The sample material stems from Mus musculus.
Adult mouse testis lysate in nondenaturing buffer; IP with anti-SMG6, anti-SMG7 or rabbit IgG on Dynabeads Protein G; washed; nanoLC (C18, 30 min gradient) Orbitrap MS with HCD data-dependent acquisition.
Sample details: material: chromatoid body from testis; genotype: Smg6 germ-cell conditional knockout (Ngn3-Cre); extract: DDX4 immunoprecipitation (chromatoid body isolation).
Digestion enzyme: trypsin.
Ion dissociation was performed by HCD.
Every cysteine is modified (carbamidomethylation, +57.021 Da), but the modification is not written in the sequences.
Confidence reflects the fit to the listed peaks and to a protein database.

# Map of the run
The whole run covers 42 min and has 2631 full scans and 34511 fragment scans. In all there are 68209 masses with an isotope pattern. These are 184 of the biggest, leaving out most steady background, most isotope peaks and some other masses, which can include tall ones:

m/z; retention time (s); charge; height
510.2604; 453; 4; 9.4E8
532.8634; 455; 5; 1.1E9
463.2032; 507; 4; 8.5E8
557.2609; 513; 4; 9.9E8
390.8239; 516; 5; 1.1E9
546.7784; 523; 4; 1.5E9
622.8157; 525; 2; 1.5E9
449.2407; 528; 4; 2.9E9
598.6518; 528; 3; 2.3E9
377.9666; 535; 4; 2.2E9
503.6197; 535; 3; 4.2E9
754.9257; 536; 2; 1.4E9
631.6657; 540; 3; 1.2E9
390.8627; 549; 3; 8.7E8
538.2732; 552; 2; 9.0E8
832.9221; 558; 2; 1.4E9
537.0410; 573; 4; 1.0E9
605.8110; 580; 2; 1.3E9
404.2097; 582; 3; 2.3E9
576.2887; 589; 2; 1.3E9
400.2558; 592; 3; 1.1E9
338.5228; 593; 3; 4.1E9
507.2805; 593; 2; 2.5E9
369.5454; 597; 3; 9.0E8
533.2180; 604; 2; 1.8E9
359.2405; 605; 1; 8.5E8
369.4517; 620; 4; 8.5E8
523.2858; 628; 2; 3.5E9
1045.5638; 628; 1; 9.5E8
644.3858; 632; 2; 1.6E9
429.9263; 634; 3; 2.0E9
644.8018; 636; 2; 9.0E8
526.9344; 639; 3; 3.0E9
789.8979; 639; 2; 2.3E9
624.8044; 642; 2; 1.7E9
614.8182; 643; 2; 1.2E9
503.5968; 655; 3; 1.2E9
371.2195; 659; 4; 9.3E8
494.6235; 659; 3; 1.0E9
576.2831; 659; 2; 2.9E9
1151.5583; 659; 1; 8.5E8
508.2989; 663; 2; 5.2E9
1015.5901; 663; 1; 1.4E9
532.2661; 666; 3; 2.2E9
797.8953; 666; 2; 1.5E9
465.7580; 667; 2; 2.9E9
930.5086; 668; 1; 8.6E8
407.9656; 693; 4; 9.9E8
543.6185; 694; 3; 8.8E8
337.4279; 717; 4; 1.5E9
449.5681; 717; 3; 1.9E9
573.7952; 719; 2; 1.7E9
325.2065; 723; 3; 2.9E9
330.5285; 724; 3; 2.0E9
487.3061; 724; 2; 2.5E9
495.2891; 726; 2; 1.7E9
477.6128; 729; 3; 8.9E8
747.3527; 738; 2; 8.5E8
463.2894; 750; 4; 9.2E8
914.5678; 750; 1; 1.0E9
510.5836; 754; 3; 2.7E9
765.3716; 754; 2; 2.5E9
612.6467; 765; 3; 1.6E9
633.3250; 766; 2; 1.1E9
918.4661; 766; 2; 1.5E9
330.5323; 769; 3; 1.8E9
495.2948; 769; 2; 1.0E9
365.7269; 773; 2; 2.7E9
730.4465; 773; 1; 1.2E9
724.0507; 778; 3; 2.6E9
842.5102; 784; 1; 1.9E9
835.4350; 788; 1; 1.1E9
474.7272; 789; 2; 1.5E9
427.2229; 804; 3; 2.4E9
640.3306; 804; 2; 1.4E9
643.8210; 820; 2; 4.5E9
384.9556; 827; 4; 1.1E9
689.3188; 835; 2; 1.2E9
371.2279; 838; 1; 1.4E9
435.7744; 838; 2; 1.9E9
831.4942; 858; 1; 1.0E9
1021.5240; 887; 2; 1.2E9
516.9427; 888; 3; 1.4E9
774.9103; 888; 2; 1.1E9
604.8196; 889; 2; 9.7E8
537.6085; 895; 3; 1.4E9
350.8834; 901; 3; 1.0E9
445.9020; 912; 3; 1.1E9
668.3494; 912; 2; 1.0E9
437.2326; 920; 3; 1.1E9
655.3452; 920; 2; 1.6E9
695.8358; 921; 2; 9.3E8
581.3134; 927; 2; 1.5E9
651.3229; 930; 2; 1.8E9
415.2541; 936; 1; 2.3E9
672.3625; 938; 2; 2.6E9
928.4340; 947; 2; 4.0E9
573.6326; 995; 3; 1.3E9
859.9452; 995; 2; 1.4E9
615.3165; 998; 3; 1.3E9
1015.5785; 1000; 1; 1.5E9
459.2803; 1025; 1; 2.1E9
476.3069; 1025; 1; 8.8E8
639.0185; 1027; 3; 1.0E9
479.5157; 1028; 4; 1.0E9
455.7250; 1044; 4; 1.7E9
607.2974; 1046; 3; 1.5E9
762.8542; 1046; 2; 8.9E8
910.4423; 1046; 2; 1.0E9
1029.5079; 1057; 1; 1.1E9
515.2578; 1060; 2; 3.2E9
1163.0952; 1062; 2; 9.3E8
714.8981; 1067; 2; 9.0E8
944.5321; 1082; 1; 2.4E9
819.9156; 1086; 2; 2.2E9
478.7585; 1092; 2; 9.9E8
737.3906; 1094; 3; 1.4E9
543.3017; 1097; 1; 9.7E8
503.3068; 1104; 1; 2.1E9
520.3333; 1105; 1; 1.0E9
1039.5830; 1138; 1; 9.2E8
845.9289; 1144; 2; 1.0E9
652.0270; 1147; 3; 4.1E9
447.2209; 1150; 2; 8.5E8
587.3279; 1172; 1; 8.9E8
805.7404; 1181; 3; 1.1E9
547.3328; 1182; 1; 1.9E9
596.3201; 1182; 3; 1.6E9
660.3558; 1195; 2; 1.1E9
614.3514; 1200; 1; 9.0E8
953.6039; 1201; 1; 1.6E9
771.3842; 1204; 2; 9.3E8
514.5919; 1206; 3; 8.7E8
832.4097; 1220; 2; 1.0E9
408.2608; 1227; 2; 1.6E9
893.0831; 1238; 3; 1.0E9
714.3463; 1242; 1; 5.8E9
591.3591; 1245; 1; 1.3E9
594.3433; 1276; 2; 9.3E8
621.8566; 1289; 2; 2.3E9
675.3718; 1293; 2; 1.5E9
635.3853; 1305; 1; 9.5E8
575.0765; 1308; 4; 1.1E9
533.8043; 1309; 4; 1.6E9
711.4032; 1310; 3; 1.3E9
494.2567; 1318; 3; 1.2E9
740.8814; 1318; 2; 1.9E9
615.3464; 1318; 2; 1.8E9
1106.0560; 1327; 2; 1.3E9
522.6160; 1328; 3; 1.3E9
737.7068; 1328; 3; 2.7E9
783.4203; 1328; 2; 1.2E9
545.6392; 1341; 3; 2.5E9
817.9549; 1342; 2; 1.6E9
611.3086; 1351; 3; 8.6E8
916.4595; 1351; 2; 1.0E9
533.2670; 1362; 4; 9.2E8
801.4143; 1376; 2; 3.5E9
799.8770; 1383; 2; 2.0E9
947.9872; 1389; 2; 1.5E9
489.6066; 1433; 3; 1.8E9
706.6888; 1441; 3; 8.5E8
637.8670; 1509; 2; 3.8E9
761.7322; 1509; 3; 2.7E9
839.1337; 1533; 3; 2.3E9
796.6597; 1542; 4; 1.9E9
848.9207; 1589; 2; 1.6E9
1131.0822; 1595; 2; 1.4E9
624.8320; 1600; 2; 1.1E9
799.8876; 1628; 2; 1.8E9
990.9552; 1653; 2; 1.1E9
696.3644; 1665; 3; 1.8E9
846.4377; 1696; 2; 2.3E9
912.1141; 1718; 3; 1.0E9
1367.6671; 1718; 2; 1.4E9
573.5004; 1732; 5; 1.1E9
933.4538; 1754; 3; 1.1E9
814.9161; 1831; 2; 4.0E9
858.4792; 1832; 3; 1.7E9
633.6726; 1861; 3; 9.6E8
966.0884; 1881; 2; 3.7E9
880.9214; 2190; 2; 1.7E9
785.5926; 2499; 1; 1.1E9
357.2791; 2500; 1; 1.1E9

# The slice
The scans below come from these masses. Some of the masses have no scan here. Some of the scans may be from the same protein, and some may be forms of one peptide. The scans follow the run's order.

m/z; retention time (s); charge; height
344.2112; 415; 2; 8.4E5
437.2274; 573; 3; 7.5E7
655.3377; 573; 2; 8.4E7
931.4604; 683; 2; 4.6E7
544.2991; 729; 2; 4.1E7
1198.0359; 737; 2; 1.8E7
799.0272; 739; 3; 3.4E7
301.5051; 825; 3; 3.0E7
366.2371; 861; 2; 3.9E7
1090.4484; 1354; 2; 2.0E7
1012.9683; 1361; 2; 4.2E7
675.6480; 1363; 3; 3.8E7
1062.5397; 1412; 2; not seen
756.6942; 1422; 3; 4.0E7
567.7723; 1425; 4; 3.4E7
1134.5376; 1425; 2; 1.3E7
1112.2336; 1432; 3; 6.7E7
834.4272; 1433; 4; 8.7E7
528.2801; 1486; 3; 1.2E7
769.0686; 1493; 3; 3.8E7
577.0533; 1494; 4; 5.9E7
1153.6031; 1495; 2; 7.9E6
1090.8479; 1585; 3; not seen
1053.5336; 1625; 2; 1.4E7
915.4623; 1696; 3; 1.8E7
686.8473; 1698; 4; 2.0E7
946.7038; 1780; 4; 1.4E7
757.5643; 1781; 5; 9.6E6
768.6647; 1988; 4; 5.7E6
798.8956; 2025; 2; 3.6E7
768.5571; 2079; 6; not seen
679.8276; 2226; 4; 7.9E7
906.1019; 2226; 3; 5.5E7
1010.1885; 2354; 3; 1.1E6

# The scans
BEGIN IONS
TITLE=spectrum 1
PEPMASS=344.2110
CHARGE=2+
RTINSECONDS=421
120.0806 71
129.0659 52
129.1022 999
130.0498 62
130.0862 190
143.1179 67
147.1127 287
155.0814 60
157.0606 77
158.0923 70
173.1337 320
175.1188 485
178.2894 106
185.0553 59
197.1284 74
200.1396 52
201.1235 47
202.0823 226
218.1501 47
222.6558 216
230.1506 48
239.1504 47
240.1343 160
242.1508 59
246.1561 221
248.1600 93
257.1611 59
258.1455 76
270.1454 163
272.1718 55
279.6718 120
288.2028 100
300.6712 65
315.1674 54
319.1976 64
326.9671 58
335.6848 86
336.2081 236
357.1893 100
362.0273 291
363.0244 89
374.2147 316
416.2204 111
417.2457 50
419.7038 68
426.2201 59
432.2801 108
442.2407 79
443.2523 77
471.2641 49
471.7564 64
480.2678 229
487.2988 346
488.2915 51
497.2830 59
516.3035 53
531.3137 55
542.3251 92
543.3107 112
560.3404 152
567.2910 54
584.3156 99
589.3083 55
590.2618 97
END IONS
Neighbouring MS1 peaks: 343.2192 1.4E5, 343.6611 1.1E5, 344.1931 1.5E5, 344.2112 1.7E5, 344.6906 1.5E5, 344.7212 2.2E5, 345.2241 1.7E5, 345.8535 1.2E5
Assignments: 129.1022 = y1-H2O, 130.0862 = y1-NH3, 147.1127 = y1, 200.1396 = b2, 201.1235 = y2-NH3, 218.1501 = y2, 315.1674 = y3-NH3, 471.2641 = y5-NH3, 488.2915 = y5
Rank 1: KAVGNAK
Conf.: toss-up
Close rivals: SLIGAAR [long shot]
More than one peptide fits the precursor and some of the fragments.
From: Olfactory receptor (Or5b12, Q8VFX1), if the peptide is right

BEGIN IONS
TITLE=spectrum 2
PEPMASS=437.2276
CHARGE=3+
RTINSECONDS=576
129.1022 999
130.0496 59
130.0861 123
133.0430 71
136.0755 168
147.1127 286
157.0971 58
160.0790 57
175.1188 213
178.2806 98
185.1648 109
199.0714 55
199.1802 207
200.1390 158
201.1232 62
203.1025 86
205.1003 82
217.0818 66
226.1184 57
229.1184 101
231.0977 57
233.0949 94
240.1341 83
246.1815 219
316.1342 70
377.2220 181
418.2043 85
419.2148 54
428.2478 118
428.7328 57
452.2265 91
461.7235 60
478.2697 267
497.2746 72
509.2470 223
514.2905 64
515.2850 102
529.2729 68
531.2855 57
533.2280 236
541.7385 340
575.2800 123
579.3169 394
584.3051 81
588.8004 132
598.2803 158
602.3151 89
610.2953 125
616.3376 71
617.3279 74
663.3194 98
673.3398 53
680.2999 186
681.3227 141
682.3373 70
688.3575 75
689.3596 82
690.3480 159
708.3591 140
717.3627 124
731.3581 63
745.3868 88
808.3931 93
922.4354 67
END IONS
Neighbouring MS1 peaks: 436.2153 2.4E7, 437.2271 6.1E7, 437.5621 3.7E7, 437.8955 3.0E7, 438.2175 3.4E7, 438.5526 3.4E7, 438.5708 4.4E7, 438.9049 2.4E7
Assignments: 129.1022 = y1-H2O, 130.0861 = y1-NH3, 147.1127 = y1, 200.1390 = b2, 246.1815 = y2, 377.2220 = y3, 428.2478 = b4, 478.2697 = y4, 497.2746 = b5-H2O, 515.2850 = b5, 579.3169 = y5, 584.3051 = b6-H2O, 602.3151 = b6, 690.3480 = y6-H2O, 708.3591 = y6, 731.3581 = b7
Rank 1: AKLDSSETTMVK
Conf.: near certain
From: SUMO-activating enzyme subunit 1 (Sae1, Q9R1T2)
Likely also present: IICNKFDNER, charge 3, m/z 436.88; its peaks: 175.1188 = y1, 418.2043 = y3, 533.2280 = y4, 680.2999 = y5, 808.3931 = y6, 922.4354 = y7

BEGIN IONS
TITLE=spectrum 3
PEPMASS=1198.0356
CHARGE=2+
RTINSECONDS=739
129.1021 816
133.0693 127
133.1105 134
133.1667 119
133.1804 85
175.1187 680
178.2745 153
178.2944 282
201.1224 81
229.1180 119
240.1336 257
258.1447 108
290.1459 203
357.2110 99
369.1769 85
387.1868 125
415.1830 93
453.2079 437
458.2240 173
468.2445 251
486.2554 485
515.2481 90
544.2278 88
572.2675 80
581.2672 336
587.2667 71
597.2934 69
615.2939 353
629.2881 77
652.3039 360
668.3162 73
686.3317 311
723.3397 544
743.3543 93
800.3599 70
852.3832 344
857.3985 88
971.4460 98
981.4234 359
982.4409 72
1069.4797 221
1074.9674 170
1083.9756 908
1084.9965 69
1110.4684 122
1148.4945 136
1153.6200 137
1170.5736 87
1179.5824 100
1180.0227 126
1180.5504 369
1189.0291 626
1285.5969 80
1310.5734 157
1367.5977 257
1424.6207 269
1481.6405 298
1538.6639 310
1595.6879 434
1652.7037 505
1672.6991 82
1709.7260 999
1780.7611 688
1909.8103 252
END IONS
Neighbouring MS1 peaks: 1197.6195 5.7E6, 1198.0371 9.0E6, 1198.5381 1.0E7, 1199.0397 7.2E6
Assignments: 175.1187 = y1, 201.1224 = a2, 229.1180 = b2, 240.1336 = int EK-H2O, 258.1447 = int EK, 290.1459 = y2, 357.2110 = b3, 369.1769 = int EKE-H2O, 387.1868 = int EKE, 453.2079 = y3, 458.2240 = int KEEA, 468.2445 = b4-H2O, 486.2554 = b4, 581.2672 = y4, 597.2934 = b5-H2O, 615.2939 = b5, 652.3039 = y5, 668.3162 = b6-H2O, 686.3317 = b6, 723.3397 = y6, 743.3543 = b7, 852.3832 = y7, 857.3985 = b9, 971.4460 = b11, 981.4234 = y8, 1074.9674 = y22-H2O^2, 1083.9756 = y22^2, 1110.4684 = y9, 1148.4945 = y23^2, 1180.5504 = b14-H2O, 1189.0291 = prec-H2O^2, 1285.5969 = b15, 1310.5734 = y11, 1367.5977 = y12, 1424.6207 = y13, 1481.6405 = y14, 1538.6639 = y15, 1595.6879 = y16, 1652.7037 = y17, 1672.6991 = b18, 1709.7260 = y18, 1780.7611 = y19, 1909.8103 = y20
Rank 1: VEKEEAGGGGGGGISEEEAAQYDR
Conf.: near certain
From: SUMO-activating enzyme subunit 1 (Sae1, Q9R1T2)

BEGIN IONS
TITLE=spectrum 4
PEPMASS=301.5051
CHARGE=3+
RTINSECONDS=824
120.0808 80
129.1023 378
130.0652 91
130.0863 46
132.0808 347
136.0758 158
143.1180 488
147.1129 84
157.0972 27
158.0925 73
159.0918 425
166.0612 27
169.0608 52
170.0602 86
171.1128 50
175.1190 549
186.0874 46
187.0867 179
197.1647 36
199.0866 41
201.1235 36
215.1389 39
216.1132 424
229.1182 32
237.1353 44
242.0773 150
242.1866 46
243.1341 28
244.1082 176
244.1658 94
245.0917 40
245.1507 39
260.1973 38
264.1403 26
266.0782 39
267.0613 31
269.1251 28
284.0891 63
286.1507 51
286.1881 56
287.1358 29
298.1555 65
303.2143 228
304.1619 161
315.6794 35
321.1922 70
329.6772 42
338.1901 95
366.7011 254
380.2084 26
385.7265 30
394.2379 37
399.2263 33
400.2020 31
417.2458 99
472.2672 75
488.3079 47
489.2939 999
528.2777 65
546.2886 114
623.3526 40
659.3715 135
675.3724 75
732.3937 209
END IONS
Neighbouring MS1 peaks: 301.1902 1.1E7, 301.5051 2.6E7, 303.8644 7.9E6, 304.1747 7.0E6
Assignments: 129.1023 = int VG-CO, 143.1180 = a2, 157.0972 = int VG, 158.0925 = y1-NH3, 159.0918 = imm(W), 171.1128 = b2, 175.1190 = y1, 216.1132 = int GW-CO, 244.1082 = int GW, 245.1507 = y3^2, 286.1881 = y2-NH3, 303.2143 = y2, 329.6772 = y4-NH3^2, 338.1901 = y4^2, 366.7011 = y5^2, 472.2672 = y3-NH3, 489.2939 = y3, 675.3724 = y4, 732.3937 = y5
Rank 1: AVGWWKR
Conf.: near certain
From: ADP-ribosylation factor-like protein 6-interacting protein 1 (Arl6ip1, Q9JKW0)

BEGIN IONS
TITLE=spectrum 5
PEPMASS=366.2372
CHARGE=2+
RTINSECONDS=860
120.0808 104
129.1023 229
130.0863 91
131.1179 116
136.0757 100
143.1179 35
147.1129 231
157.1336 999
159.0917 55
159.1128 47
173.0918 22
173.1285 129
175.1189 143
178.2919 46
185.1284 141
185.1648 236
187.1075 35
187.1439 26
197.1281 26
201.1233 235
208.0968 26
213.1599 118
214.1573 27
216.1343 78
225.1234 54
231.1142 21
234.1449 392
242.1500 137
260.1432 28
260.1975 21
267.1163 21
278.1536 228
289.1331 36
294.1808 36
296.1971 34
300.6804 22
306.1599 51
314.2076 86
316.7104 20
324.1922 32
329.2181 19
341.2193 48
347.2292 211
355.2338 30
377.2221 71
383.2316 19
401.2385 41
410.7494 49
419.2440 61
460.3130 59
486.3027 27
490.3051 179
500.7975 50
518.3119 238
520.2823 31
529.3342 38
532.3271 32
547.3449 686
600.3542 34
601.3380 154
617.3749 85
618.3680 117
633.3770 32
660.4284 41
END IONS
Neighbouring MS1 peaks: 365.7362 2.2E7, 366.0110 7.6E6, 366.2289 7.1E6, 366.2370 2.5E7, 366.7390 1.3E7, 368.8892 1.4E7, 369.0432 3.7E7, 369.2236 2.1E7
Assignments: 129.1023 = y1-H2O, 130.0863 = y1-NH3, 147.1129 = y1, 157.1336 = a2, 173.1285 = int IS-CO, 185.1284 = b2, 201.1233 = int IS, 216.1343 = y2-H2O, 234.1449 = y2, 296.1971 = int ISL-H2O, 314.2076 = int ISL, 329.2181 = y3-H2O, 347.2292 = y3, 401.2385 = int SLLS, 460.3130 = y4, 529.3342 = y5-H2O, 547.3449 = y5, 660.4284 = y6
Rank 1: AISLLSK
Conf.: near certain
From: Damage-control phosphatase ARMT1 (Armt1, A6H630) (or a close relative)

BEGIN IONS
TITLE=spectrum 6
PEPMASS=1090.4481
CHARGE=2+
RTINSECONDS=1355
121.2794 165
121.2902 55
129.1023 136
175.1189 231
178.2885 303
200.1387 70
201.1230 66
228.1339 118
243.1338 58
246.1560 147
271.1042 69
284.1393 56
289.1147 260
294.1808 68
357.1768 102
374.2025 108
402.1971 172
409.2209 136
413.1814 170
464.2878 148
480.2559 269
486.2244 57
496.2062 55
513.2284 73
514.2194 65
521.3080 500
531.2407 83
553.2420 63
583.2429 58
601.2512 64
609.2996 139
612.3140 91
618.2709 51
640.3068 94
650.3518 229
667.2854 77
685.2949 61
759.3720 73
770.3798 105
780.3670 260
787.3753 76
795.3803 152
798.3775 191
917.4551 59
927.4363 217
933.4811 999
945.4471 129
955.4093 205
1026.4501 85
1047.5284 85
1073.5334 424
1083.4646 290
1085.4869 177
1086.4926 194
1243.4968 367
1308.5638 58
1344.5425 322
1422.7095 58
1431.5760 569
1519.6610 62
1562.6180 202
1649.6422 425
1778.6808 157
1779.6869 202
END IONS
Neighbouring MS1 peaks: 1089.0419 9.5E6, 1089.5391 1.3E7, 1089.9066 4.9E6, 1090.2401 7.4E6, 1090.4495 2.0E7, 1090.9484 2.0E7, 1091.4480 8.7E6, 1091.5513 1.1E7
Assignments: 175.1189 = y1, 200.1387 = int NL-CO, 228.1339 = int NL, 243.1338 = int LE, 246.1560 = y2, 271.1042 = b3-H2O, 289.1147 = b3, 357.1768 = int NLE, 374.2025 = a4, 402.1971 = b4, 409.2209 = y3, 480.2559 = y4, 513.2284 = b5-H2O, 514.2194 = b5-NH3, 531.2407 = b5, 601.2512 = b6-NH3, 609.2996 = y5, 618.2709 = b6, 795.3803 = y6, 955.4093 = y7, 1026.4501 = y8, 1083.4646 = y9, 1243.4968 = y10, 1344.5425 = y11, 1431.5760 = y12, 1562.6180 = y13, 1649.6422 = y14, 1778.6808 = y15, 1779.6869 = y15+i
Rank 1: SSNLESMSTCGACWEAYAR
Conf.: near certain
From: Damage-control phosphatase ARMT1 (Armt1, A6H630)

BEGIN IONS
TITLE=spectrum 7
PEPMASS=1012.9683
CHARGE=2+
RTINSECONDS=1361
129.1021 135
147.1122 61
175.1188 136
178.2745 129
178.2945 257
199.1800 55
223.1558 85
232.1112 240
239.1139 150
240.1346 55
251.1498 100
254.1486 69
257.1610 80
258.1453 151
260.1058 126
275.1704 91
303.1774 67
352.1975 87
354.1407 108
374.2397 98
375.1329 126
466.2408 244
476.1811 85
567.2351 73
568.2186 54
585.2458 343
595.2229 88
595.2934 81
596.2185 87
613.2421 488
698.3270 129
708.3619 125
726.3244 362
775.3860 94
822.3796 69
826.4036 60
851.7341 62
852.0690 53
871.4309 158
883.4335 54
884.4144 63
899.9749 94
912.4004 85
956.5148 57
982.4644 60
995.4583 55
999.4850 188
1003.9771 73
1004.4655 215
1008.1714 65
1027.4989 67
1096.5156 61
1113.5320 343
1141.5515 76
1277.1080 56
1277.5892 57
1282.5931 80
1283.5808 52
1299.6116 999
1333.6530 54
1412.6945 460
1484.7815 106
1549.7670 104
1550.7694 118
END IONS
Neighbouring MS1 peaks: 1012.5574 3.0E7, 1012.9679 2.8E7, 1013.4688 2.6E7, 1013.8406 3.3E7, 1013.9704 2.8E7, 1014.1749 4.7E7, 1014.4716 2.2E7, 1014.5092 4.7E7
Assignments: 175.1188 = y1, 223.1558 = int HI-CO, 232.1112 = a2, 239.1139 = int TH, 251.1498 = int HI, 260.1058 = b2, 303.1774 = y2, 352.1975 = int THI, 354.1407 = int DTH, 375.1329 = b3, 466.2408 = y3, 476.1811 = b4, 585.2458 = a5, 613.2421 = b5, 698.3270 = a6, 708.3619 = y5, 726.3244 = b6, 775.3860 = y11^2, 871.4309 = y6, 884.4144 = a7, 912.4004 = b7, 982.4644 = y7-NH3, 999.4850 = y7, 1096.5156 = y8-NH3, 1113.5320 = y8, 1282.5931 = y9-NH3, 1299.6116 = y9, 1412.6945 = y10, 1549.7670 = y11, 1550.7694 = y11+i
Rank 1: CVDTHIWNQYLEYQR
Conf.: near certain
From: Damage-control phosphatase ARMT1 (Armt1, A6H630)

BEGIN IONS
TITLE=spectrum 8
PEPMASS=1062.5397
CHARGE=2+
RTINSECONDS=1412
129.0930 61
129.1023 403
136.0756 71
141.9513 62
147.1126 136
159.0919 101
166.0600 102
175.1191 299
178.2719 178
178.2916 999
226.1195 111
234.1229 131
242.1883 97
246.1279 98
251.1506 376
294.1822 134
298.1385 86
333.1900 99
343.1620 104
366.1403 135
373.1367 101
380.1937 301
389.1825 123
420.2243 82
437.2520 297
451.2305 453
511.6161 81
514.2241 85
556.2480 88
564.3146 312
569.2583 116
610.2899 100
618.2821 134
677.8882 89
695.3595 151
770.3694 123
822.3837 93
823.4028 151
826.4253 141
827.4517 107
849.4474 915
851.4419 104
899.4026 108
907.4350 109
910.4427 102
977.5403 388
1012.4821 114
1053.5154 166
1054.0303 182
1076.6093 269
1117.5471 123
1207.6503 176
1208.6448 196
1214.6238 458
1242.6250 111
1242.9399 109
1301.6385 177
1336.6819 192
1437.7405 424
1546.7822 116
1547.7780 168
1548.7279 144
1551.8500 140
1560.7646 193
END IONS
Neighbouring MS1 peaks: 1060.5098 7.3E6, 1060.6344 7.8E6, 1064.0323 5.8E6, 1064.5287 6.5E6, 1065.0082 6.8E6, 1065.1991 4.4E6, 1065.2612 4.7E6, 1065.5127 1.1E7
Assignments: 129.1023 = y1-H2O, 147.1126 = y1, 251.1506 = b2, 294.1822 = y2, 380.1937 = b3, 451.2305 = b4, 564.3146 = b5, 695.3595 = b6, 770.3694 = y6, 823.4028 = b7, 907.4350 = y7, 910.4427 = b8, 1053.5154 = prec-H2O^2, 1054.0303 = prec-NH3^2, 1117.5471 = y9, 1214.6238 = y10, 1301.6385 = y11, 1336.6819 = b12-H2O, 1560.7646 = y13
Rank 1: IHEAIMQSPPIHDFDVFK
Conf.: very likely
From: Damage-control phosphatase ARMT1 (Armt1, A6H630)

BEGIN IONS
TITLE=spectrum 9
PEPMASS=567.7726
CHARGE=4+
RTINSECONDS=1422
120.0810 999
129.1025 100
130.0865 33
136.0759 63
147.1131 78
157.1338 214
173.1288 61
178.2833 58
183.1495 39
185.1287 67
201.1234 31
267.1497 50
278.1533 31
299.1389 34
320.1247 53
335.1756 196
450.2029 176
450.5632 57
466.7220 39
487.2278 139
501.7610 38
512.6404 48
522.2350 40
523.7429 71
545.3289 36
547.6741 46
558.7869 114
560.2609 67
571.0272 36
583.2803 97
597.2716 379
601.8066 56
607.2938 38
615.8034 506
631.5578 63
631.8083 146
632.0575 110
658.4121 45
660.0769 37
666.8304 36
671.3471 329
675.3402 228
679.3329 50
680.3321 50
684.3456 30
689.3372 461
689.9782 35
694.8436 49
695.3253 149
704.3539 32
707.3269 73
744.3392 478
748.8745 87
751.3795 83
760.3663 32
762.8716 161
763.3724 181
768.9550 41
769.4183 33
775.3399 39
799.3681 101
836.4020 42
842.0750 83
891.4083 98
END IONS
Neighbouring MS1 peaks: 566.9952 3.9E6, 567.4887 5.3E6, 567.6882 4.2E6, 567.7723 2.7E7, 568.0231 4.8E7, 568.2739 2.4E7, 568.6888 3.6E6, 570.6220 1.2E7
Assignments: 120.0810 = imm(F), 129.1025 = y1-H2O, 130.0865 = y1-NH3, 147.1131 = y1, 157.1338 = a2, 173.1288 = int LS-CO, 185.1287 = b2, 201.1234 = int LS, 278.1533 = y2, 299.1389 = y5^2, 320.1247 = int FDG, 335.1756 = y3, 450.2029 = y4, 487.2278 = int SQRD, 501.7610 = b9^2, 558.7869 = b10^2, 560.2609 = int PPHNN, 597.2716 = y5, 607.2938 = b11-NH3^2, 615.8034 = b11^2, 671.3471 = b6, 680.3321 = b12-H2O^2, 689.3372 = b12^2, 695.3253 = y17^3, 707.3269 = int PPHNNF, 744.3392 = y6, 751.3795 = b7-NH3, 762.8716 = b13^2, 763.3724 = b13^2+i, 799.3681 = y13^2, 836.4020 = b14^2, 891.4083 = y7
Rank 1: ALSQRDPPHNNFFFFDGMK
Conf.: near certain
From: SUMO-activating enzyme subunit 1 (Sae1, Q9R1T2)

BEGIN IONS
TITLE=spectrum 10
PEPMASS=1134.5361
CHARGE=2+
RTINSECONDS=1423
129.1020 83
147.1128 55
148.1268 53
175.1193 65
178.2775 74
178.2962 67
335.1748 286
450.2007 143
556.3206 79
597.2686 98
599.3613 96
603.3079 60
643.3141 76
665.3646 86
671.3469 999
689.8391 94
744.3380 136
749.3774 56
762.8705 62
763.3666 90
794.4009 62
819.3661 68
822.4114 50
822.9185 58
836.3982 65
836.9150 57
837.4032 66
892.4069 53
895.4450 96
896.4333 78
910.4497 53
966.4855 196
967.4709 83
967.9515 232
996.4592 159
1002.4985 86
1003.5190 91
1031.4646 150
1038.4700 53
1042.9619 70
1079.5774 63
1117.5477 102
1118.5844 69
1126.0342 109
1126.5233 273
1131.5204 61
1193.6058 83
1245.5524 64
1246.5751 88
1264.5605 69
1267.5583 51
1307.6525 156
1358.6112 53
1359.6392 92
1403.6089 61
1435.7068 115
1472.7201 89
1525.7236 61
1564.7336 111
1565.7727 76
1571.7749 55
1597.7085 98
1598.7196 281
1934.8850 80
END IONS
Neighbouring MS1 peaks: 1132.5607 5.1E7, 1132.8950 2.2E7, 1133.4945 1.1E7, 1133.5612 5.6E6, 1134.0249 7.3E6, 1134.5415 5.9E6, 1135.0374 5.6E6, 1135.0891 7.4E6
Same neutral mass as scan 9, at another charge and at about the same time. Shared peaks include that scan's b6, b13^2, b14^2, y1, y3, y4, y5 and y6.
Assignments: 129.1020 = y1-H2O, 147.1128 = y1, 335.1748 = y3, 450.2007 = y4, 556.3206 = b5, 597.2686 = y5, 671.3469 = b6, 744.3380 = y6, 762.8705 = b13^2, 763.3666 = b13^2+i, 836.3982 = b14^2, 1002.4985 = b9, 1038.4700 = y8, 1126.0342 = prec-NH3^2, 1359.6392 = b12-H2O, 1403.6089 = y11, 1597.7085 = y13
Rank 1: ALSQRDPPHNNFFFFDGMK
Conf.: near certain
From: SUMO-activating enzyme subunit 1 (Sae1, Q9R1T2)

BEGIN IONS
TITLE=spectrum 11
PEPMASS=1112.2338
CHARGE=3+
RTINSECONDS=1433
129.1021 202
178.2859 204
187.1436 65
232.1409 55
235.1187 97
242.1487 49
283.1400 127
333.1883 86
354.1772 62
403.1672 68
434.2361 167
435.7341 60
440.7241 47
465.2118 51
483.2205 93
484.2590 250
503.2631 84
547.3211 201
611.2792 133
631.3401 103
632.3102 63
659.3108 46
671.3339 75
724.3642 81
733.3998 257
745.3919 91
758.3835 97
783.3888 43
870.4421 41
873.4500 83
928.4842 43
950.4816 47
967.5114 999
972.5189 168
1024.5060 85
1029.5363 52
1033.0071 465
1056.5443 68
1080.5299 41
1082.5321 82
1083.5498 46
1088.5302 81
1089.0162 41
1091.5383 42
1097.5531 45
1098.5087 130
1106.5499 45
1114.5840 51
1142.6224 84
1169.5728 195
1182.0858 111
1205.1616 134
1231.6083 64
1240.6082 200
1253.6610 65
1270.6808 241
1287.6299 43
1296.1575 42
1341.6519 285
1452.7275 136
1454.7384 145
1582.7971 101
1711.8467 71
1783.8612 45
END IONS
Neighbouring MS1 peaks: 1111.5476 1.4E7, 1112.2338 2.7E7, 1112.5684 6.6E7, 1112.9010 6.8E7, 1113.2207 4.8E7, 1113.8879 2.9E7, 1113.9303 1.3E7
Assignments: 187.1436 = a2, 232.1409 = y2, 235.1187 = int PH, 242.1487 = int LQ, 283.1400 = int QPG, 333.1883 = y3, 354.1772 = int PGQA, 403.1672 = int CEL, 434.2361 = y4, 435.7341 = y7^2, 483.2205 = int PGQAE, 484.2590 = y8^2, 503.2631 = b4, 547.3211 = y5, 611.2792 = int PGQAEQ, 632.3102 = b5, 671.3339 = y12^2, 733.3998 = y6, 745.3919 = b6, 783.3888 = y14-NH3^2, 873.4500 = b7, 950.4816 = y8-NH3, 967.5114 = y8, 972.5189 = b8, 1024.5060 = y19-NH3^2, 1029.5363 = b9, 1033.0071 = y19^2, 1082.5321 = y9, 1088.5302 = y20-NH3^2, 1106.5499 = prec-NH3^3, 1142.6224 = b10, 1169.5728 = y10, 1182.0858 = y22^2, 1240.6082 = y11, 1253.6610 = b11-NH3, 1270.6808 = b11, 1341.6519 = y12, 1454.7384 = y13, 1582.7971 = y14, 1711.8467 = y15
Rank 1: TLKCELQVGLQPGQAEQLTASDPHWLTTGR
Conf.: near certain
From: Damage-control phosphatase ARMT1 (Armt1, A6H630)

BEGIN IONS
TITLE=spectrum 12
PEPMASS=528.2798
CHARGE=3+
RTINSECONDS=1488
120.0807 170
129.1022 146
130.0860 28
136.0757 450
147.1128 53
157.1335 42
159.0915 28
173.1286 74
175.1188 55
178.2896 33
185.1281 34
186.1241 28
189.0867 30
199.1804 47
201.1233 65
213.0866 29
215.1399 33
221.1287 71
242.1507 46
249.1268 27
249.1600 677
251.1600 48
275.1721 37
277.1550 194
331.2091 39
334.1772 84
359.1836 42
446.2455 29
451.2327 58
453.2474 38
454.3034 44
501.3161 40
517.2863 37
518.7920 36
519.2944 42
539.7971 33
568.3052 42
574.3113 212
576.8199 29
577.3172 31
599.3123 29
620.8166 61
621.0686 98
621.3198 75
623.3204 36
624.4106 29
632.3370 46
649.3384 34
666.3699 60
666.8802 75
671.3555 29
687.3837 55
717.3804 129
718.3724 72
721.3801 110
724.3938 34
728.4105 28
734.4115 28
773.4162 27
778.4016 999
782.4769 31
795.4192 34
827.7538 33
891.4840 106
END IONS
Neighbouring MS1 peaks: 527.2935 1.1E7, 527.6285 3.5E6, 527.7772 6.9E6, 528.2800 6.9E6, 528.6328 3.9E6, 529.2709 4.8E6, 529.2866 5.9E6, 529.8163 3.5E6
Assignments: no ion series assigned
Rank 1: no reliable match

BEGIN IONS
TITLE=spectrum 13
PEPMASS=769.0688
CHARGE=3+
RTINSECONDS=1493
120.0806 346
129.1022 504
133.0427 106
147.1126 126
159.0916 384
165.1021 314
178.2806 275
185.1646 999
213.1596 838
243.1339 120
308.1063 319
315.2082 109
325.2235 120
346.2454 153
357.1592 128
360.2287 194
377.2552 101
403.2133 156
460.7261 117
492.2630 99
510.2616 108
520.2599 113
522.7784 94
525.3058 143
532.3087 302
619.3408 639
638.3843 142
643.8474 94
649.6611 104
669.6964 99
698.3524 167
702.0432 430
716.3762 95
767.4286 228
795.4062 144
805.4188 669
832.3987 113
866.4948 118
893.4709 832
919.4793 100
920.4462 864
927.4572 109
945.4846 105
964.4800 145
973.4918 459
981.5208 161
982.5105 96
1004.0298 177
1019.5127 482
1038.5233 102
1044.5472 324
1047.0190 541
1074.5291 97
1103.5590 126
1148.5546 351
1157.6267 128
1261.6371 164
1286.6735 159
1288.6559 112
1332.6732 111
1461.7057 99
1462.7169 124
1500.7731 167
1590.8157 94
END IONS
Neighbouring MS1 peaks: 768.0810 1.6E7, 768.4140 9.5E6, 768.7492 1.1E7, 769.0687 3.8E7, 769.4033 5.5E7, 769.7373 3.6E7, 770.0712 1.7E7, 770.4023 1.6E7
Assignments: 120.0806 = imm(F), 129.1022 = y1-H2O, 133.0427 = imm(C(cam)), 147.1126 = y1, 159.0916 = imm(W), 185.1646 = a2, 213.1596 = b2, 243.1339 = int LE, 308.1063 = int FC, 325.2235 = int PVK, 346.2454 = y3, 357.1592 = int CPV, 360.2287 = b3, 403.2133 = y7^2, 460.7261 = y8^2, 492.2630 = a4, 510.2616 = y9^2, 520.2599 = b4, 522.7784 = b9^2, 525.3058 = int PVKEA, 532.3087 = y5, 619.3408 = y6, 638.3843 = int PVKEAL, 643.8474 = b11^2, 698.3524 = y18^3, 716.3762 = b6, 795.4062 = y14^2, 805.4188 = y7, 893.4709 = y16^2, 920.4462 = y8, 964.4800 = y17-H2O^2, 973.4918 = y17^2, 1019.5127 = y9, 1044.5472 = b9, 1047.0190 = y18^2, 1103.5590 = y19^2, 1148.5546 = y10, 1157.6267 = b10, 1261.6371 = y11, 1286.6735 = b11, 1332.6732 = y12, 1461.7057 = y13, 1462.7169 = y13+i, 1500.7731 = b13
Rank 1: VLFCPVKEALEVDWSGEKAK
Conf.: near certain
From: SUMO-activating enzyme subunit 1 (Sae1, Q9R1T2)

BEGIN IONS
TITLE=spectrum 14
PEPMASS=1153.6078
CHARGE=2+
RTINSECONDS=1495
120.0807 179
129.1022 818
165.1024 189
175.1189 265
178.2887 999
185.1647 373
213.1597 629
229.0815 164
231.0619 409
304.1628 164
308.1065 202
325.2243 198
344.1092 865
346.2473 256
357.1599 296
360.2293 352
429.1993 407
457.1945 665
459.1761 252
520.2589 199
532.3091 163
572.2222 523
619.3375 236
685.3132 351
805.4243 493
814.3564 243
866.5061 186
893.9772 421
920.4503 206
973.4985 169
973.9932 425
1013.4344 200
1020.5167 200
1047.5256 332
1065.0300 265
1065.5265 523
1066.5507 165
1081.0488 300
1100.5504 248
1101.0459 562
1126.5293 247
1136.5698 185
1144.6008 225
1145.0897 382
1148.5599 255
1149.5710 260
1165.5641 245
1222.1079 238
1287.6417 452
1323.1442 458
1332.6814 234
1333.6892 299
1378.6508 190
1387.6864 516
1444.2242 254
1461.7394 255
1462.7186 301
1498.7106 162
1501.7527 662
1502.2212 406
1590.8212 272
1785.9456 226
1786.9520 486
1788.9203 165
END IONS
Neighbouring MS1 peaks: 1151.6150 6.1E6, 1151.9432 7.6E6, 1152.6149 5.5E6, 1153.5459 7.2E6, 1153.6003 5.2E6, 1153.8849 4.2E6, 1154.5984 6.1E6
Assignments: 120.0807 = imm(F), 129.1022 = y1-H2O, 185.1647 = a2, 213.1597 = b2, 325.2243 = int PVK, 346.2473 = y3, 357.1599 = int CPV, 360.2293 = b3, 520.2589 = b4, 532.3091 = y5, 619.3375 = y6, 805.4243 = y7, 920.4503 = y8, 1148.5599 = y10, 1149.5710 = y10+i, 1332.6814 = y12, 1333.6892 = y12+i, 1461.7394 = y13, 1785.9456 = y16, 1786.9520 = y16+i
Rank 1: VLFCPVKEALEVDWSGEKAK with an M+1 precursor
Conf.: very likely
From: SUMO-activating enzyme subunit 1 (Sae1, Q9R1T2)

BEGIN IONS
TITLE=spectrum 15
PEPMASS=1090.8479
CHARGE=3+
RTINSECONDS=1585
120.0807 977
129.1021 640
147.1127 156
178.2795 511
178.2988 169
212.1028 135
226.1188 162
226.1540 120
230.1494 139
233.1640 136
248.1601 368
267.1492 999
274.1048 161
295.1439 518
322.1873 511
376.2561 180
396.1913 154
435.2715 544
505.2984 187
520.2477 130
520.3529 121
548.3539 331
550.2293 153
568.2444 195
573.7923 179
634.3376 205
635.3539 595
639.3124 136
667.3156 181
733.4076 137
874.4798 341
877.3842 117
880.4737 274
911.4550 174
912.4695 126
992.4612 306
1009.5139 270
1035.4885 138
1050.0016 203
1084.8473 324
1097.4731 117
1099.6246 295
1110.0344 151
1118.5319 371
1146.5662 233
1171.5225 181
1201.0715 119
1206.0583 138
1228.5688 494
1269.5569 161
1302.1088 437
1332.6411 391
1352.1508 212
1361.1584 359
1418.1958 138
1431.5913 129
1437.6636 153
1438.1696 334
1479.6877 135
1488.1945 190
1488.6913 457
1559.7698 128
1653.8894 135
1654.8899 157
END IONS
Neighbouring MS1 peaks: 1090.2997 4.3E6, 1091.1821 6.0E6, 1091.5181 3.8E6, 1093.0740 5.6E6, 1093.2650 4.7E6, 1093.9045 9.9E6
Assignments: 120.0807 = imm(F), 129.1021 = y1-H2O, 147.1127 = y1, 230.1494 = y2-H2O, 248.1601 = y2, 267.1492 = a2, 274.1048 = int TGD, 295.1439 = b2, 376.2561 = y3, 396.1913 = b3, 505.2984 = y4, 550.2293 = b5-H2O, 568.2444 = b5, 573.7923 = y9^2, 634.3376 = y5, 639.3124 = a6, 667.3156 = b6, 733.4076 = y6, 880.4737 = y7, 992.4612 = y26^3, 1009.5139 = y8, 1050.0016 = y18^2, 1084.8473 = prec-NH3^3, 1110.0344 = y19-NH3^2, 1118.5319 = y19^2, 1146.5662 = y9, 1171.5225 = b10, 1228.5688 = y21^2, 1302.1088 = y22^2, 1332.6411 = y11, 1437.6636 = y25^2, 1438.1696 = y25^2+i, 1479.6877 = y26-NH3^2, 1488.1945 = y26^2, 1488.6913 = y26^2+i, 1559.7698 = y13
Rank 1: FFTGDVFGYHGYTFANLGEHEFVEEKTK with an M+1 precursor
Conf.: near certain
From: SUMO-activating enzyme subunit 1 (Sae1, Q9R1T2)

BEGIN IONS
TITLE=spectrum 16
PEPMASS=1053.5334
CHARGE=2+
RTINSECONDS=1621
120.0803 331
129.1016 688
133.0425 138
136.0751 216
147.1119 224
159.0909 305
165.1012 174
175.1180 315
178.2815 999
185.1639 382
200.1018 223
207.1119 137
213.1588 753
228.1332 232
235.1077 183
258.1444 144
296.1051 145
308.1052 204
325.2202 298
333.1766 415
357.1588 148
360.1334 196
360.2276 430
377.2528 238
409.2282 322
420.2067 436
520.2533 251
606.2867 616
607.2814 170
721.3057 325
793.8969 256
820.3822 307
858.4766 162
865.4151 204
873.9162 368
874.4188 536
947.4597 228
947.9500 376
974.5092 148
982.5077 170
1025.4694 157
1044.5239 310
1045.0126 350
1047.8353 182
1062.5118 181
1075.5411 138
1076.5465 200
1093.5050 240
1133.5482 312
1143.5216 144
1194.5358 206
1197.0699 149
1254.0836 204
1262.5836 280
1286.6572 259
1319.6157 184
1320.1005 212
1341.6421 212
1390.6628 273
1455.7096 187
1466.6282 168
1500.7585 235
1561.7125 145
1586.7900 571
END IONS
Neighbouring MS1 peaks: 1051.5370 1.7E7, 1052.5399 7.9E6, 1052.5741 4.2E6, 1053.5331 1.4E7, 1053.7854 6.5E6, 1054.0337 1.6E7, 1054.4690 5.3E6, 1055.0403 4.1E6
Relative to scan 13, the neutral mass is about 199.13 Da lighter. The peaks in common include that scan's b2, b3, b4, b11, b13 and y1. Moved by the same mass: that scan's y5 to 333.1766 (y3 here), y6 to 420.2067 (y4 here), y7 to 606.2867 (y5 here), y8 to 721.3057 (y6 here), y9 to 820.3822 (y7 here).
Assignments: 120.0803 = imm(F), 129.1016 = y1-H2O, 133.0425 = imm(C(cam)), 147.1119 = y1, 159.0909 = imm(W), 185.1639 = a2, 213.1588 = b2, 258.1444 = y2-H2O, 308.1052 = int FC, 325.2202 = int PVK, 333.1766 = y3, 357.1588 = int CPV, 360.2276 = b3, 420.2067 = y4, 520.2533 = b4, 606.2867 = y5, 721.3057 = y6, 793.8969 = y14^2, 820.3822 = y7, 865.4151 = y15-NH3^2, 873.9162 = y15^2, 874.4188 = y15^2+i, 947.4597 = y16^2, 1044.5239 = prec-H2O^2, 1045.0126 = prec-NH3^2, 1062.5118 = y9, 1133.5482 = y10, 1262.5836 = y11, 1286.6572 = b11, 1390.6628 = y12, 1500.7585 = b13, 1586.7900 = y14
Rank 1: VLFCPVKEALEVDWSGEK
Conf.: near certain
From: SUMO-activating enzyme subunit 1 (Sae1, Q9R1T2)

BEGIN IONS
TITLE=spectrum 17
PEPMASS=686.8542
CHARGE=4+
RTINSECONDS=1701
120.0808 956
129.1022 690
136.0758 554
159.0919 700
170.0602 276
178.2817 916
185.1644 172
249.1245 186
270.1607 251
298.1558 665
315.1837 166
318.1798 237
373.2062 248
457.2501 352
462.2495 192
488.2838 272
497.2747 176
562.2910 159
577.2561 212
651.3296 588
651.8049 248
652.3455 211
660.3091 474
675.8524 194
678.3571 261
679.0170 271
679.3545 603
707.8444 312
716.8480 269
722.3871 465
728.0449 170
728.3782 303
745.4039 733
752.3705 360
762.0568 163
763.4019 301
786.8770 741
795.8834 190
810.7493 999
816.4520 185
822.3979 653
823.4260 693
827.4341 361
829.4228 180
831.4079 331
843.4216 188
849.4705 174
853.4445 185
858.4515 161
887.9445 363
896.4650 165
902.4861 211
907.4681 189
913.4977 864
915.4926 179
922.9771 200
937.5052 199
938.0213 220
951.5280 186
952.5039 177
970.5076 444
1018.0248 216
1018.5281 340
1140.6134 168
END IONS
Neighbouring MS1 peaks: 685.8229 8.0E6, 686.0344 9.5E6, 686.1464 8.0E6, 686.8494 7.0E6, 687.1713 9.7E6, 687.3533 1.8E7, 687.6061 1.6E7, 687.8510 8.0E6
Assignments: 120.0808 = imm(F), 159.0919 = imm(W), 298.1558 = b2-NH3, 315.1837 = b2, 373.2062 = y6^2, 457.2501 = y8^2, 462.2495 = b3, 679.0170 = y18^3, 679.3545 = y18^3+i, 728.0449 = y19^3, 728.3782 = y6-NH3, 745.4039 = y6, 763.4019 = y14^2, 810.7493 = y21^3, 816.4520 = y7, 827.4341 = y15^2, 853.4445 = y22^3, 896.4650 = y8-NH3, 907.4681 = b15-H2O^2, 913.4977 = y8, 1018.0248 = y18^2, 1018.5281 = y18^2+i
Rank 1: WKFTFPFHQALSGFHPAPLCSIR
Conf.: very likely
From: Damage-control phosphatase ARMT1 (Armt1, A6H630)

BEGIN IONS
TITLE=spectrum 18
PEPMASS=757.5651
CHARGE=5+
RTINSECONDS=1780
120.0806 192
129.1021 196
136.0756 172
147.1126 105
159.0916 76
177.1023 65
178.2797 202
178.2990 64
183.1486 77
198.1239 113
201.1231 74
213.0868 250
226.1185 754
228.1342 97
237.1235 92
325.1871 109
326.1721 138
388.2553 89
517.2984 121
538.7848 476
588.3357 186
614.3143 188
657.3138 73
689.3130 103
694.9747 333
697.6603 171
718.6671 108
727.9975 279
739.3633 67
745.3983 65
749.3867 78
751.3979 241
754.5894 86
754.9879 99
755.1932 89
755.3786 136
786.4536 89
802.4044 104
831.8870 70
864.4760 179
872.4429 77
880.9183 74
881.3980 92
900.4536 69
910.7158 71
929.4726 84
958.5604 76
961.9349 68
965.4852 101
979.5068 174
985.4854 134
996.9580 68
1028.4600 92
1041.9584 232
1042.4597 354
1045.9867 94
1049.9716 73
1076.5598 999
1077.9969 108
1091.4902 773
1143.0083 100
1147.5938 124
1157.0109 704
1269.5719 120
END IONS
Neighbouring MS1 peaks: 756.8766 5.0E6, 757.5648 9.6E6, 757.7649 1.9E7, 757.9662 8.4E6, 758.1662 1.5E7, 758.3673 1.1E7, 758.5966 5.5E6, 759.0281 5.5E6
Assignments: 120.0806 = imm(F), 129.1021 = y1-H2O, 136.0756 = imm(Y), 147.1126 = y1, 159.0916 = imm(W), 198.1239 = int PQ-CO, 213.0868 = int PD, 226.1185 = int PQ, 228.1342 = int QV, 325.1871 = int PQV, 326.1721 = int PDL, 388.2553 = y3, 517.2984 = y4, 538.7848 = y9^2, 588.3357 = y5, 689.3130 = int PDLYAE, 694.9747 = b16^3, 727.9975 = b17^3, 751.3979 = y6, 831.8870 = b13^2, 864.4760 = y7, 961.9349 = b15^2, 979.5068 = y8, 1041.9584 = b16^2, 1042.4597 = b16^2+i, 1076.5598 = y9, 1091.4902 = b17^2, 1147.5938 = y10, 1157.0109 = b18^2, 1269.5719 = b20^2
Rank 1: WAYHDHAFWTLPHPYCVMPQVAPDLYAELQK
Conf.: near certain
From: Damage-control phosphatase ARMT1 (Armt1, A6H630)

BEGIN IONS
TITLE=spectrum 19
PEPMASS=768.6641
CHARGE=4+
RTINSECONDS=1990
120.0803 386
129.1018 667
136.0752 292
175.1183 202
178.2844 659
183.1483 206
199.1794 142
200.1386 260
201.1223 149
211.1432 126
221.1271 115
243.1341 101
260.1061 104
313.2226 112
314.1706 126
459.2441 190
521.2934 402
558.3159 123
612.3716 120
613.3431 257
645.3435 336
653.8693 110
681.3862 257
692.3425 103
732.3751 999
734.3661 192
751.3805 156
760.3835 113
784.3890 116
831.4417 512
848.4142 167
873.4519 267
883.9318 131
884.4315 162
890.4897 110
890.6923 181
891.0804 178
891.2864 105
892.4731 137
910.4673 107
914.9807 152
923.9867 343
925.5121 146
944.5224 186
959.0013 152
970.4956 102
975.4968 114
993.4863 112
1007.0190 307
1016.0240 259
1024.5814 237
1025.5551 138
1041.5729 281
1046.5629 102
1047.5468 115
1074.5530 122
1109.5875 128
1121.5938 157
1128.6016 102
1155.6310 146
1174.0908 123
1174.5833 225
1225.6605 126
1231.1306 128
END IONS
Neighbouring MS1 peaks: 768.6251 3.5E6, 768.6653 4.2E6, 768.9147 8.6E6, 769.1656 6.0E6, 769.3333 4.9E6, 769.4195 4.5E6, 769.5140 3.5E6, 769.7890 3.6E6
Assignments: 120.0803 = imm(F), 175.1183 = y1, 183.1483 = int PL-CO, 200.1386 = b2, 211.1432 = int PL, 243.1341 = int LE, 313.2226 = b3, 314.1706 = y5-H2O^2, 459.2441 = y3, 521.2934 = y9^2, 558.3159 = y4, 612.3716 = b6, 613.3431 = y11^2, 645.3435 = y5, 732.3751 = y6, 831.4417 = y7, 873.4519 = b16^2, 910.4673 = y16^2, 914.9807 = b17-H2O^2, 923.9867 = b17^2, 944.5224 = y8, 959.0013 = y17^2, 1007.0190 = b19-H2O^2, 1016.0240 = b19^2, 1041.5729 = y9, 1109.5875 = y20^2, 1128.6016 = y10, 1155.6310 = b11, 1174.0908 = y21^2, 1174.5833 = y21^2+i, 1225.6605 = y11
Rank 1: AKLAEVLEAVMPHLDQTPSPLVSSVFHR
Conf.: near certain
From: Ubiquitin conjugation factor E4 A (Ube4a, E9Q735)

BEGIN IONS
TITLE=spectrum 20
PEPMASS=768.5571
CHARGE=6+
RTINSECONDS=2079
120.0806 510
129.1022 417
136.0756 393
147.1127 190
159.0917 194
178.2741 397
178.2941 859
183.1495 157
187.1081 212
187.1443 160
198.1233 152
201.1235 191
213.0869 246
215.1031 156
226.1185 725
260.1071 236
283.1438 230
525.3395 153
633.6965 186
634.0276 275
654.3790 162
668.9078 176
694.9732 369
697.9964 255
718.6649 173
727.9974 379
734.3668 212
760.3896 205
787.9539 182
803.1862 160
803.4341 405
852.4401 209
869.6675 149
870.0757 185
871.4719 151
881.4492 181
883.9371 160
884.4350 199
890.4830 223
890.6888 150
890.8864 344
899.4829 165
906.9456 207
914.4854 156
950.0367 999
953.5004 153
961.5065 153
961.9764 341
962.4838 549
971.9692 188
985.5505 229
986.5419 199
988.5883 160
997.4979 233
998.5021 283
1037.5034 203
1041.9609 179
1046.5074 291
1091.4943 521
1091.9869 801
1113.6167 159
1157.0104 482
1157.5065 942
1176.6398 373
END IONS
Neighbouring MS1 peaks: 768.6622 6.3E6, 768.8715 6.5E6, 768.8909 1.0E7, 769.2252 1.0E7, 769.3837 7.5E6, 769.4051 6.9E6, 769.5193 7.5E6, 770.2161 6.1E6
Relative to scan 18, the neutral mass is about 822.51 Da heavier. The peaks in common include scan 18's b16^2, b16^3, b17^2, b17^3, b18^2 and y1. Moved by the same mass, divided by the ion's charge: that scan's y9^2 to 950.0367 (y16^2 here).
Assignments: 120.0806 = imm(F), 129.1022 = y1-H2O, 136.0756 = imm(Y), 147.1127 = y1, 159.0917 = imm(W), 633.6965 = y16^3, 634.0276 = y16^3+i, 694.9732 = b16^3, 727.9974 = b17^3, 950.0367 = y16^2, 985.5505 = y17^2, 1041.9609 = b16^2, 1091.4943 = b17^2, 1091.9869 = b17^2+i, 1157.0104 = b18^2, 1157.5065 = b18^2+i
Rank 1: WAYHDHAFWTLPHPYCVMPQVAPDLYAELQKAHLILFK
Conf.: toss-up
From: Damage-control phosphatase ARMT1 (Armt1, A6H630), if the peptide is right

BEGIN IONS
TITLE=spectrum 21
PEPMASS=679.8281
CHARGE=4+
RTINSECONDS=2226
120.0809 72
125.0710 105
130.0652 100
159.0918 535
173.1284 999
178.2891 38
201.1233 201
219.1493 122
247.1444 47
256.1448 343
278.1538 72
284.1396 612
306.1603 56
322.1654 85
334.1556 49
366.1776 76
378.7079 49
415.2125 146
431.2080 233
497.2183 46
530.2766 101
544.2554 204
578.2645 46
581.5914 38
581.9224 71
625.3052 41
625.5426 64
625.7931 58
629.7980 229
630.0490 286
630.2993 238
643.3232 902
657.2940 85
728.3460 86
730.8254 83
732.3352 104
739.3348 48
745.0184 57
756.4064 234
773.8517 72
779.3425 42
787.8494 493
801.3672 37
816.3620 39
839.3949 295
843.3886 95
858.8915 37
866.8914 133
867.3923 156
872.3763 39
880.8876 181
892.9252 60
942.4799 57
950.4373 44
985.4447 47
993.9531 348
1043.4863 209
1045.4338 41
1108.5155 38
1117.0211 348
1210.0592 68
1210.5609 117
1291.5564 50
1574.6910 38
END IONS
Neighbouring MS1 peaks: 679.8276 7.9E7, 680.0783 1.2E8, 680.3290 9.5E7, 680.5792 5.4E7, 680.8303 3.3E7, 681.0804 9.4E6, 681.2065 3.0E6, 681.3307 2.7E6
Assignments: 120.0809 = imm(F), 159.0918 = imm(W), 173.1284 = a2, 201.1233 = b2, 219.1493 = int FV-CO, 247.1444 = int FV, 256.1448 = int PW-CO, 278.1538 = y2, 284.1396 = int PW, 306.1603 = int WF-CO, 322.1654 = y5^2, 334.1556 = int WF, 366.1776 = int VEH, 378.7079 = y6^2, 415.2125 = y3, 431.2080 = int PWF, 497.2183 = int VEHM, 530.2766 = int PWFV, 544.2554 = y4, 629.7980 = y20^4, 630.0490 = y20^4+i, 630.2993 = y20^4+2i, 643.3232 = y5, 728.3460 = y11^2, 732.3352 = int PWFVSD, 745.0184 = y18^3, 756.4064 = y6, 839.3949 = y20^3, 843.3886 = y13^2, 892.9252 = y14^2, 942.4799 = y7, 950.4373 = y15^2, 985.4447 = y16-NH3^2, 993.9531 = y16^2, 1043.4863 = y17^2, 1108.5155 = y18-NH3^2, 1117.0211 = y18^2, 1210.0592 = y19^2, 1210.5609 = y19^2+i
Rank 1: SIPWFVSDVTEHDFNWIVEHMK
Conf.: near certain
From: Damage-control phosphatase ARMT1 (Armt1, A6H630)

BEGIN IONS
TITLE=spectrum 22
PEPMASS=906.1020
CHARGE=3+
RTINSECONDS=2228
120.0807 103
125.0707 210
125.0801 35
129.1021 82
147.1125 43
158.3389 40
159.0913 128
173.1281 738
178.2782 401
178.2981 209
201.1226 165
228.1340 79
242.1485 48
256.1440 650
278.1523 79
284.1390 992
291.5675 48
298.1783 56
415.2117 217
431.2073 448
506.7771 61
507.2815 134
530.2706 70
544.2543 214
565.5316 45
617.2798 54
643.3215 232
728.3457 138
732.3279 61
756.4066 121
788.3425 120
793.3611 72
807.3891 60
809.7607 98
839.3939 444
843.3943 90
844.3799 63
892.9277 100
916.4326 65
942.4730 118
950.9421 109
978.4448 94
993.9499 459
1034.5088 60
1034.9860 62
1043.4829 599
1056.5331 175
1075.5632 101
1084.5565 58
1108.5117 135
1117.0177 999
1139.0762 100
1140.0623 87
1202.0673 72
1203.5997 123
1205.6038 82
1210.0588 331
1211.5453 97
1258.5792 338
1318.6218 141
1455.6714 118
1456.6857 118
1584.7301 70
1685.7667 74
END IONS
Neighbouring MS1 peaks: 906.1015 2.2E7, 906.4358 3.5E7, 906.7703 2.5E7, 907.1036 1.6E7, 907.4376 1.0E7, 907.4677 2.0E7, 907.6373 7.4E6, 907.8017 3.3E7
The same neutral mass as scan 21, at another charge and at about the same time. Shared peaks include that scan's y11^2, y13^2, y14^2, y16^2, y17^2, y18^2, y19^2 and y20^3.
Assignments: 120.0807 = imm(F), 129.1021 = y1-H2O, 147.1125 = y1, 159.0913 = imm(W), 173.1281 = a2, 201.1226 = b2, 256.1440 = int PW-CO, 278.1523 = y2, 284.1390 = int PW, 298.1783 = b3, 415.2117 = y3, 431.2073 = int PWF, 544.2543 = y4, 643.3215 = y5, 728.3457 = y11^2, 756.4066 = y6, 839.3939 = y20^3, 843.3943 = y13^2, 892.9277 = y14^2, 942.4730 = y7, 993.9499 = y16^2, 1034.9860 = y17-NH3^2, 1043.4829 = y17^2, 1056.5331 = y8, 1108.5117 = y18-NH3^2, 1117.0177 = y18^2, 1203.5997 = y9, 1210.0588 = y19^2, 1211.5453 = b20-NH3^2, 1258.5792 = y20^2, 1318.6218 = y10, 1455.6714 = y11, 1456.6857 = y11+i, 1584.7301 = y12, 1685.7667 = y13
Rank 1: SIPWFVSDVTEHDFNWIVEHMK
Conf.: near certain
From: Damage-control phosphatase ARMT1 (Armt1, A6H630)

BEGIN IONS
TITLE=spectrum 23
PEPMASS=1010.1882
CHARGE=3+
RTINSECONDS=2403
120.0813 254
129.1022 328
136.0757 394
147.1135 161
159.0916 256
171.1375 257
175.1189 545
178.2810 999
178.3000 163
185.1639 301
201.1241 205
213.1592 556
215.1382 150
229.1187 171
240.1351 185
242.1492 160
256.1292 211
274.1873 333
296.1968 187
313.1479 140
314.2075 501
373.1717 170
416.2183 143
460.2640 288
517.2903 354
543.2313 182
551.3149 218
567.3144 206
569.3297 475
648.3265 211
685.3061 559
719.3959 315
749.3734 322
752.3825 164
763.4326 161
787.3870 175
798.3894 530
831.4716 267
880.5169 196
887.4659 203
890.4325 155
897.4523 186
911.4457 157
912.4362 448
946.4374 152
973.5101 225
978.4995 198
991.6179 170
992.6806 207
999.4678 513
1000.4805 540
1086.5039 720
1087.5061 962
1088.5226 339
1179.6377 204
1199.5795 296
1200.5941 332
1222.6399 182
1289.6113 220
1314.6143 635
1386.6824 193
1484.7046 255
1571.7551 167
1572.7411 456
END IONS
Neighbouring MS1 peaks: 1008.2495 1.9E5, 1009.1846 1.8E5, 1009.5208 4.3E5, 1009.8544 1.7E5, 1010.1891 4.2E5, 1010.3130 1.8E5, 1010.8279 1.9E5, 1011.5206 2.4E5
Assignments: no ion series assigned
Rank 1: none found

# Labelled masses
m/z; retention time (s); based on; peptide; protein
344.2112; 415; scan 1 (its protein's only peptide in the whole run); KAVGNAK (uncertain); Or5b12, if the peptide is right (rests on one peptide)
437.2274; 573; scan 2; AKLDSSETTMVK; Sae1
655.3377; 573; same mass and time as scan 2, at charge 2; AKLDSSETTMVK; Sae1
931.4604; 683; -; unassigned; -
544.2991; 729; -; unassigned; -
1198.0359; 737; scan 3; VEKEEAGGGGGGGISEEEAAQYDR; Sae1
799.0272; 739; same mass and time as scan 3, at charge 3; VEKEEAGGGGGGGISEEEAAQYDR; Sae1
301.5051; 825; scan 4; AVGWWKR; Arl6ip1
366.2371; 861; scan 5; AISLLSK; Armt1 (or a close relative)
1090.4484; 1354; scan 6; SSNLESMSTCGACWEAYAR; Armt1
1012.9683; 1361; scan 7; CVDTHIWNQYLEYQR; Armt1
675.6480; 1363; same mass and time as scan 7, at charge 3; CVDTHIWNQYLEYQR; Armt1
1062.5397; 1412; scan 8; IHEAIMQSPPIHDFDVFK; Armt1
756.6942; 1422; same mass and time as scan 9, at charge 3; ALSQRDPPHNNFFFFDGMK; Sae1
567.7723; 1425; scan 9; ALSQRDPPHNNFFFFDGMK; Sae1
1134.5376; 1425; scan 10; ALSQRDPPHNNFFFFDGMK; Sae1
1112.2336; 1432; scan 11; TLKCELQVGLQPGQAEQLTASDPHWLTTGR; Armt1
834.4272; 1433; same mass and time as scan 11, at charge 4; TLKCELQVGLQPGQAEQLTASDPHWLTTGR; Armt1
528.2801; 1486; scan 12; unassigned; -
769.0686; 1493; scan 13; VLFCPVKEALEVDWSGEKAK; Sae1
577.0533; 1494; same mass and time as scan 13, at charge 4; VLFCPVKEALEVDWSGEKAK; Sae1
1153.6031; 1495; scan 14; VLFCPVKEALEVDWSGEKAK with an M+1 precursor; Sae1
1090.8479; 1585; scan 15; FFTGDVFGYHGYTFANLGEHEFVEEKTK with an M+1 precursor; Sae1
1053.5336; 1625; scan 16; VLFCPVKEALEVDWSGEK; Sae1
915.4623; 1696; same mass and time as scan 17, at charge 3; WKFTFPFHQALSGFHPAPLCSIR; Armt1
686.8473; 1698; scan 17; WKFTFPFHQALSGFHPAPLCSIR; Armt1
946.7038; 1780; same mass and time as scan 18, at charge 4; WAYHDHAFWTLPHPYCVMPQVAPDLYAELQK; Armt1
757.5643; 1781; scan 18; WAYHDHAFWTLPHPYCVMPQVAPDLYAELQK; Armt1
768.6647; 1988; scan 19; AKLAEVLEAVMPHLDQTPSPLVSSVFHR; Ube4a
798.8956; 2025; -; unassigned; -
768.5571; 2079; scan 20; WAYHDHAFWTLPHPYCVMPQVAPDLYAELQKAHLILFK (uncertain); Armt1, if the peptide is right
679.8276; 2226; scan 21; SIPWFVSDVTEHDFNWIVEHMK; Armt1
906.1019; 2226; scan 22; SIPWFVSDVTEHDFNWIVEHMK; Armt1
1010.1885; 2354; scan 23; unassigned; -

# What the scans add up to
- Scans 2, 3, 9, 10, 13, 14, 15 and 16: 6 peptides of SUMO-activating enzyme subunit 1 (Sae1, Q9R1T2). These scans cover residues 2-25, 157-184, 201-212, 215-234 and 321-339 of its 350 residues.
- Scans 5, 6, 7, 8, 11, 17, 18, 21 and 22: 8 peptides of Damage-control phosphatase ARMT1 (Armt1, A6H630). These scans cover residues 58-64, 82-96, 124-141, 282-322, 326-356 and 377-429 of its 439 residues. 1 of the peptides could also come from a close relative. Scan 20 may belong here too.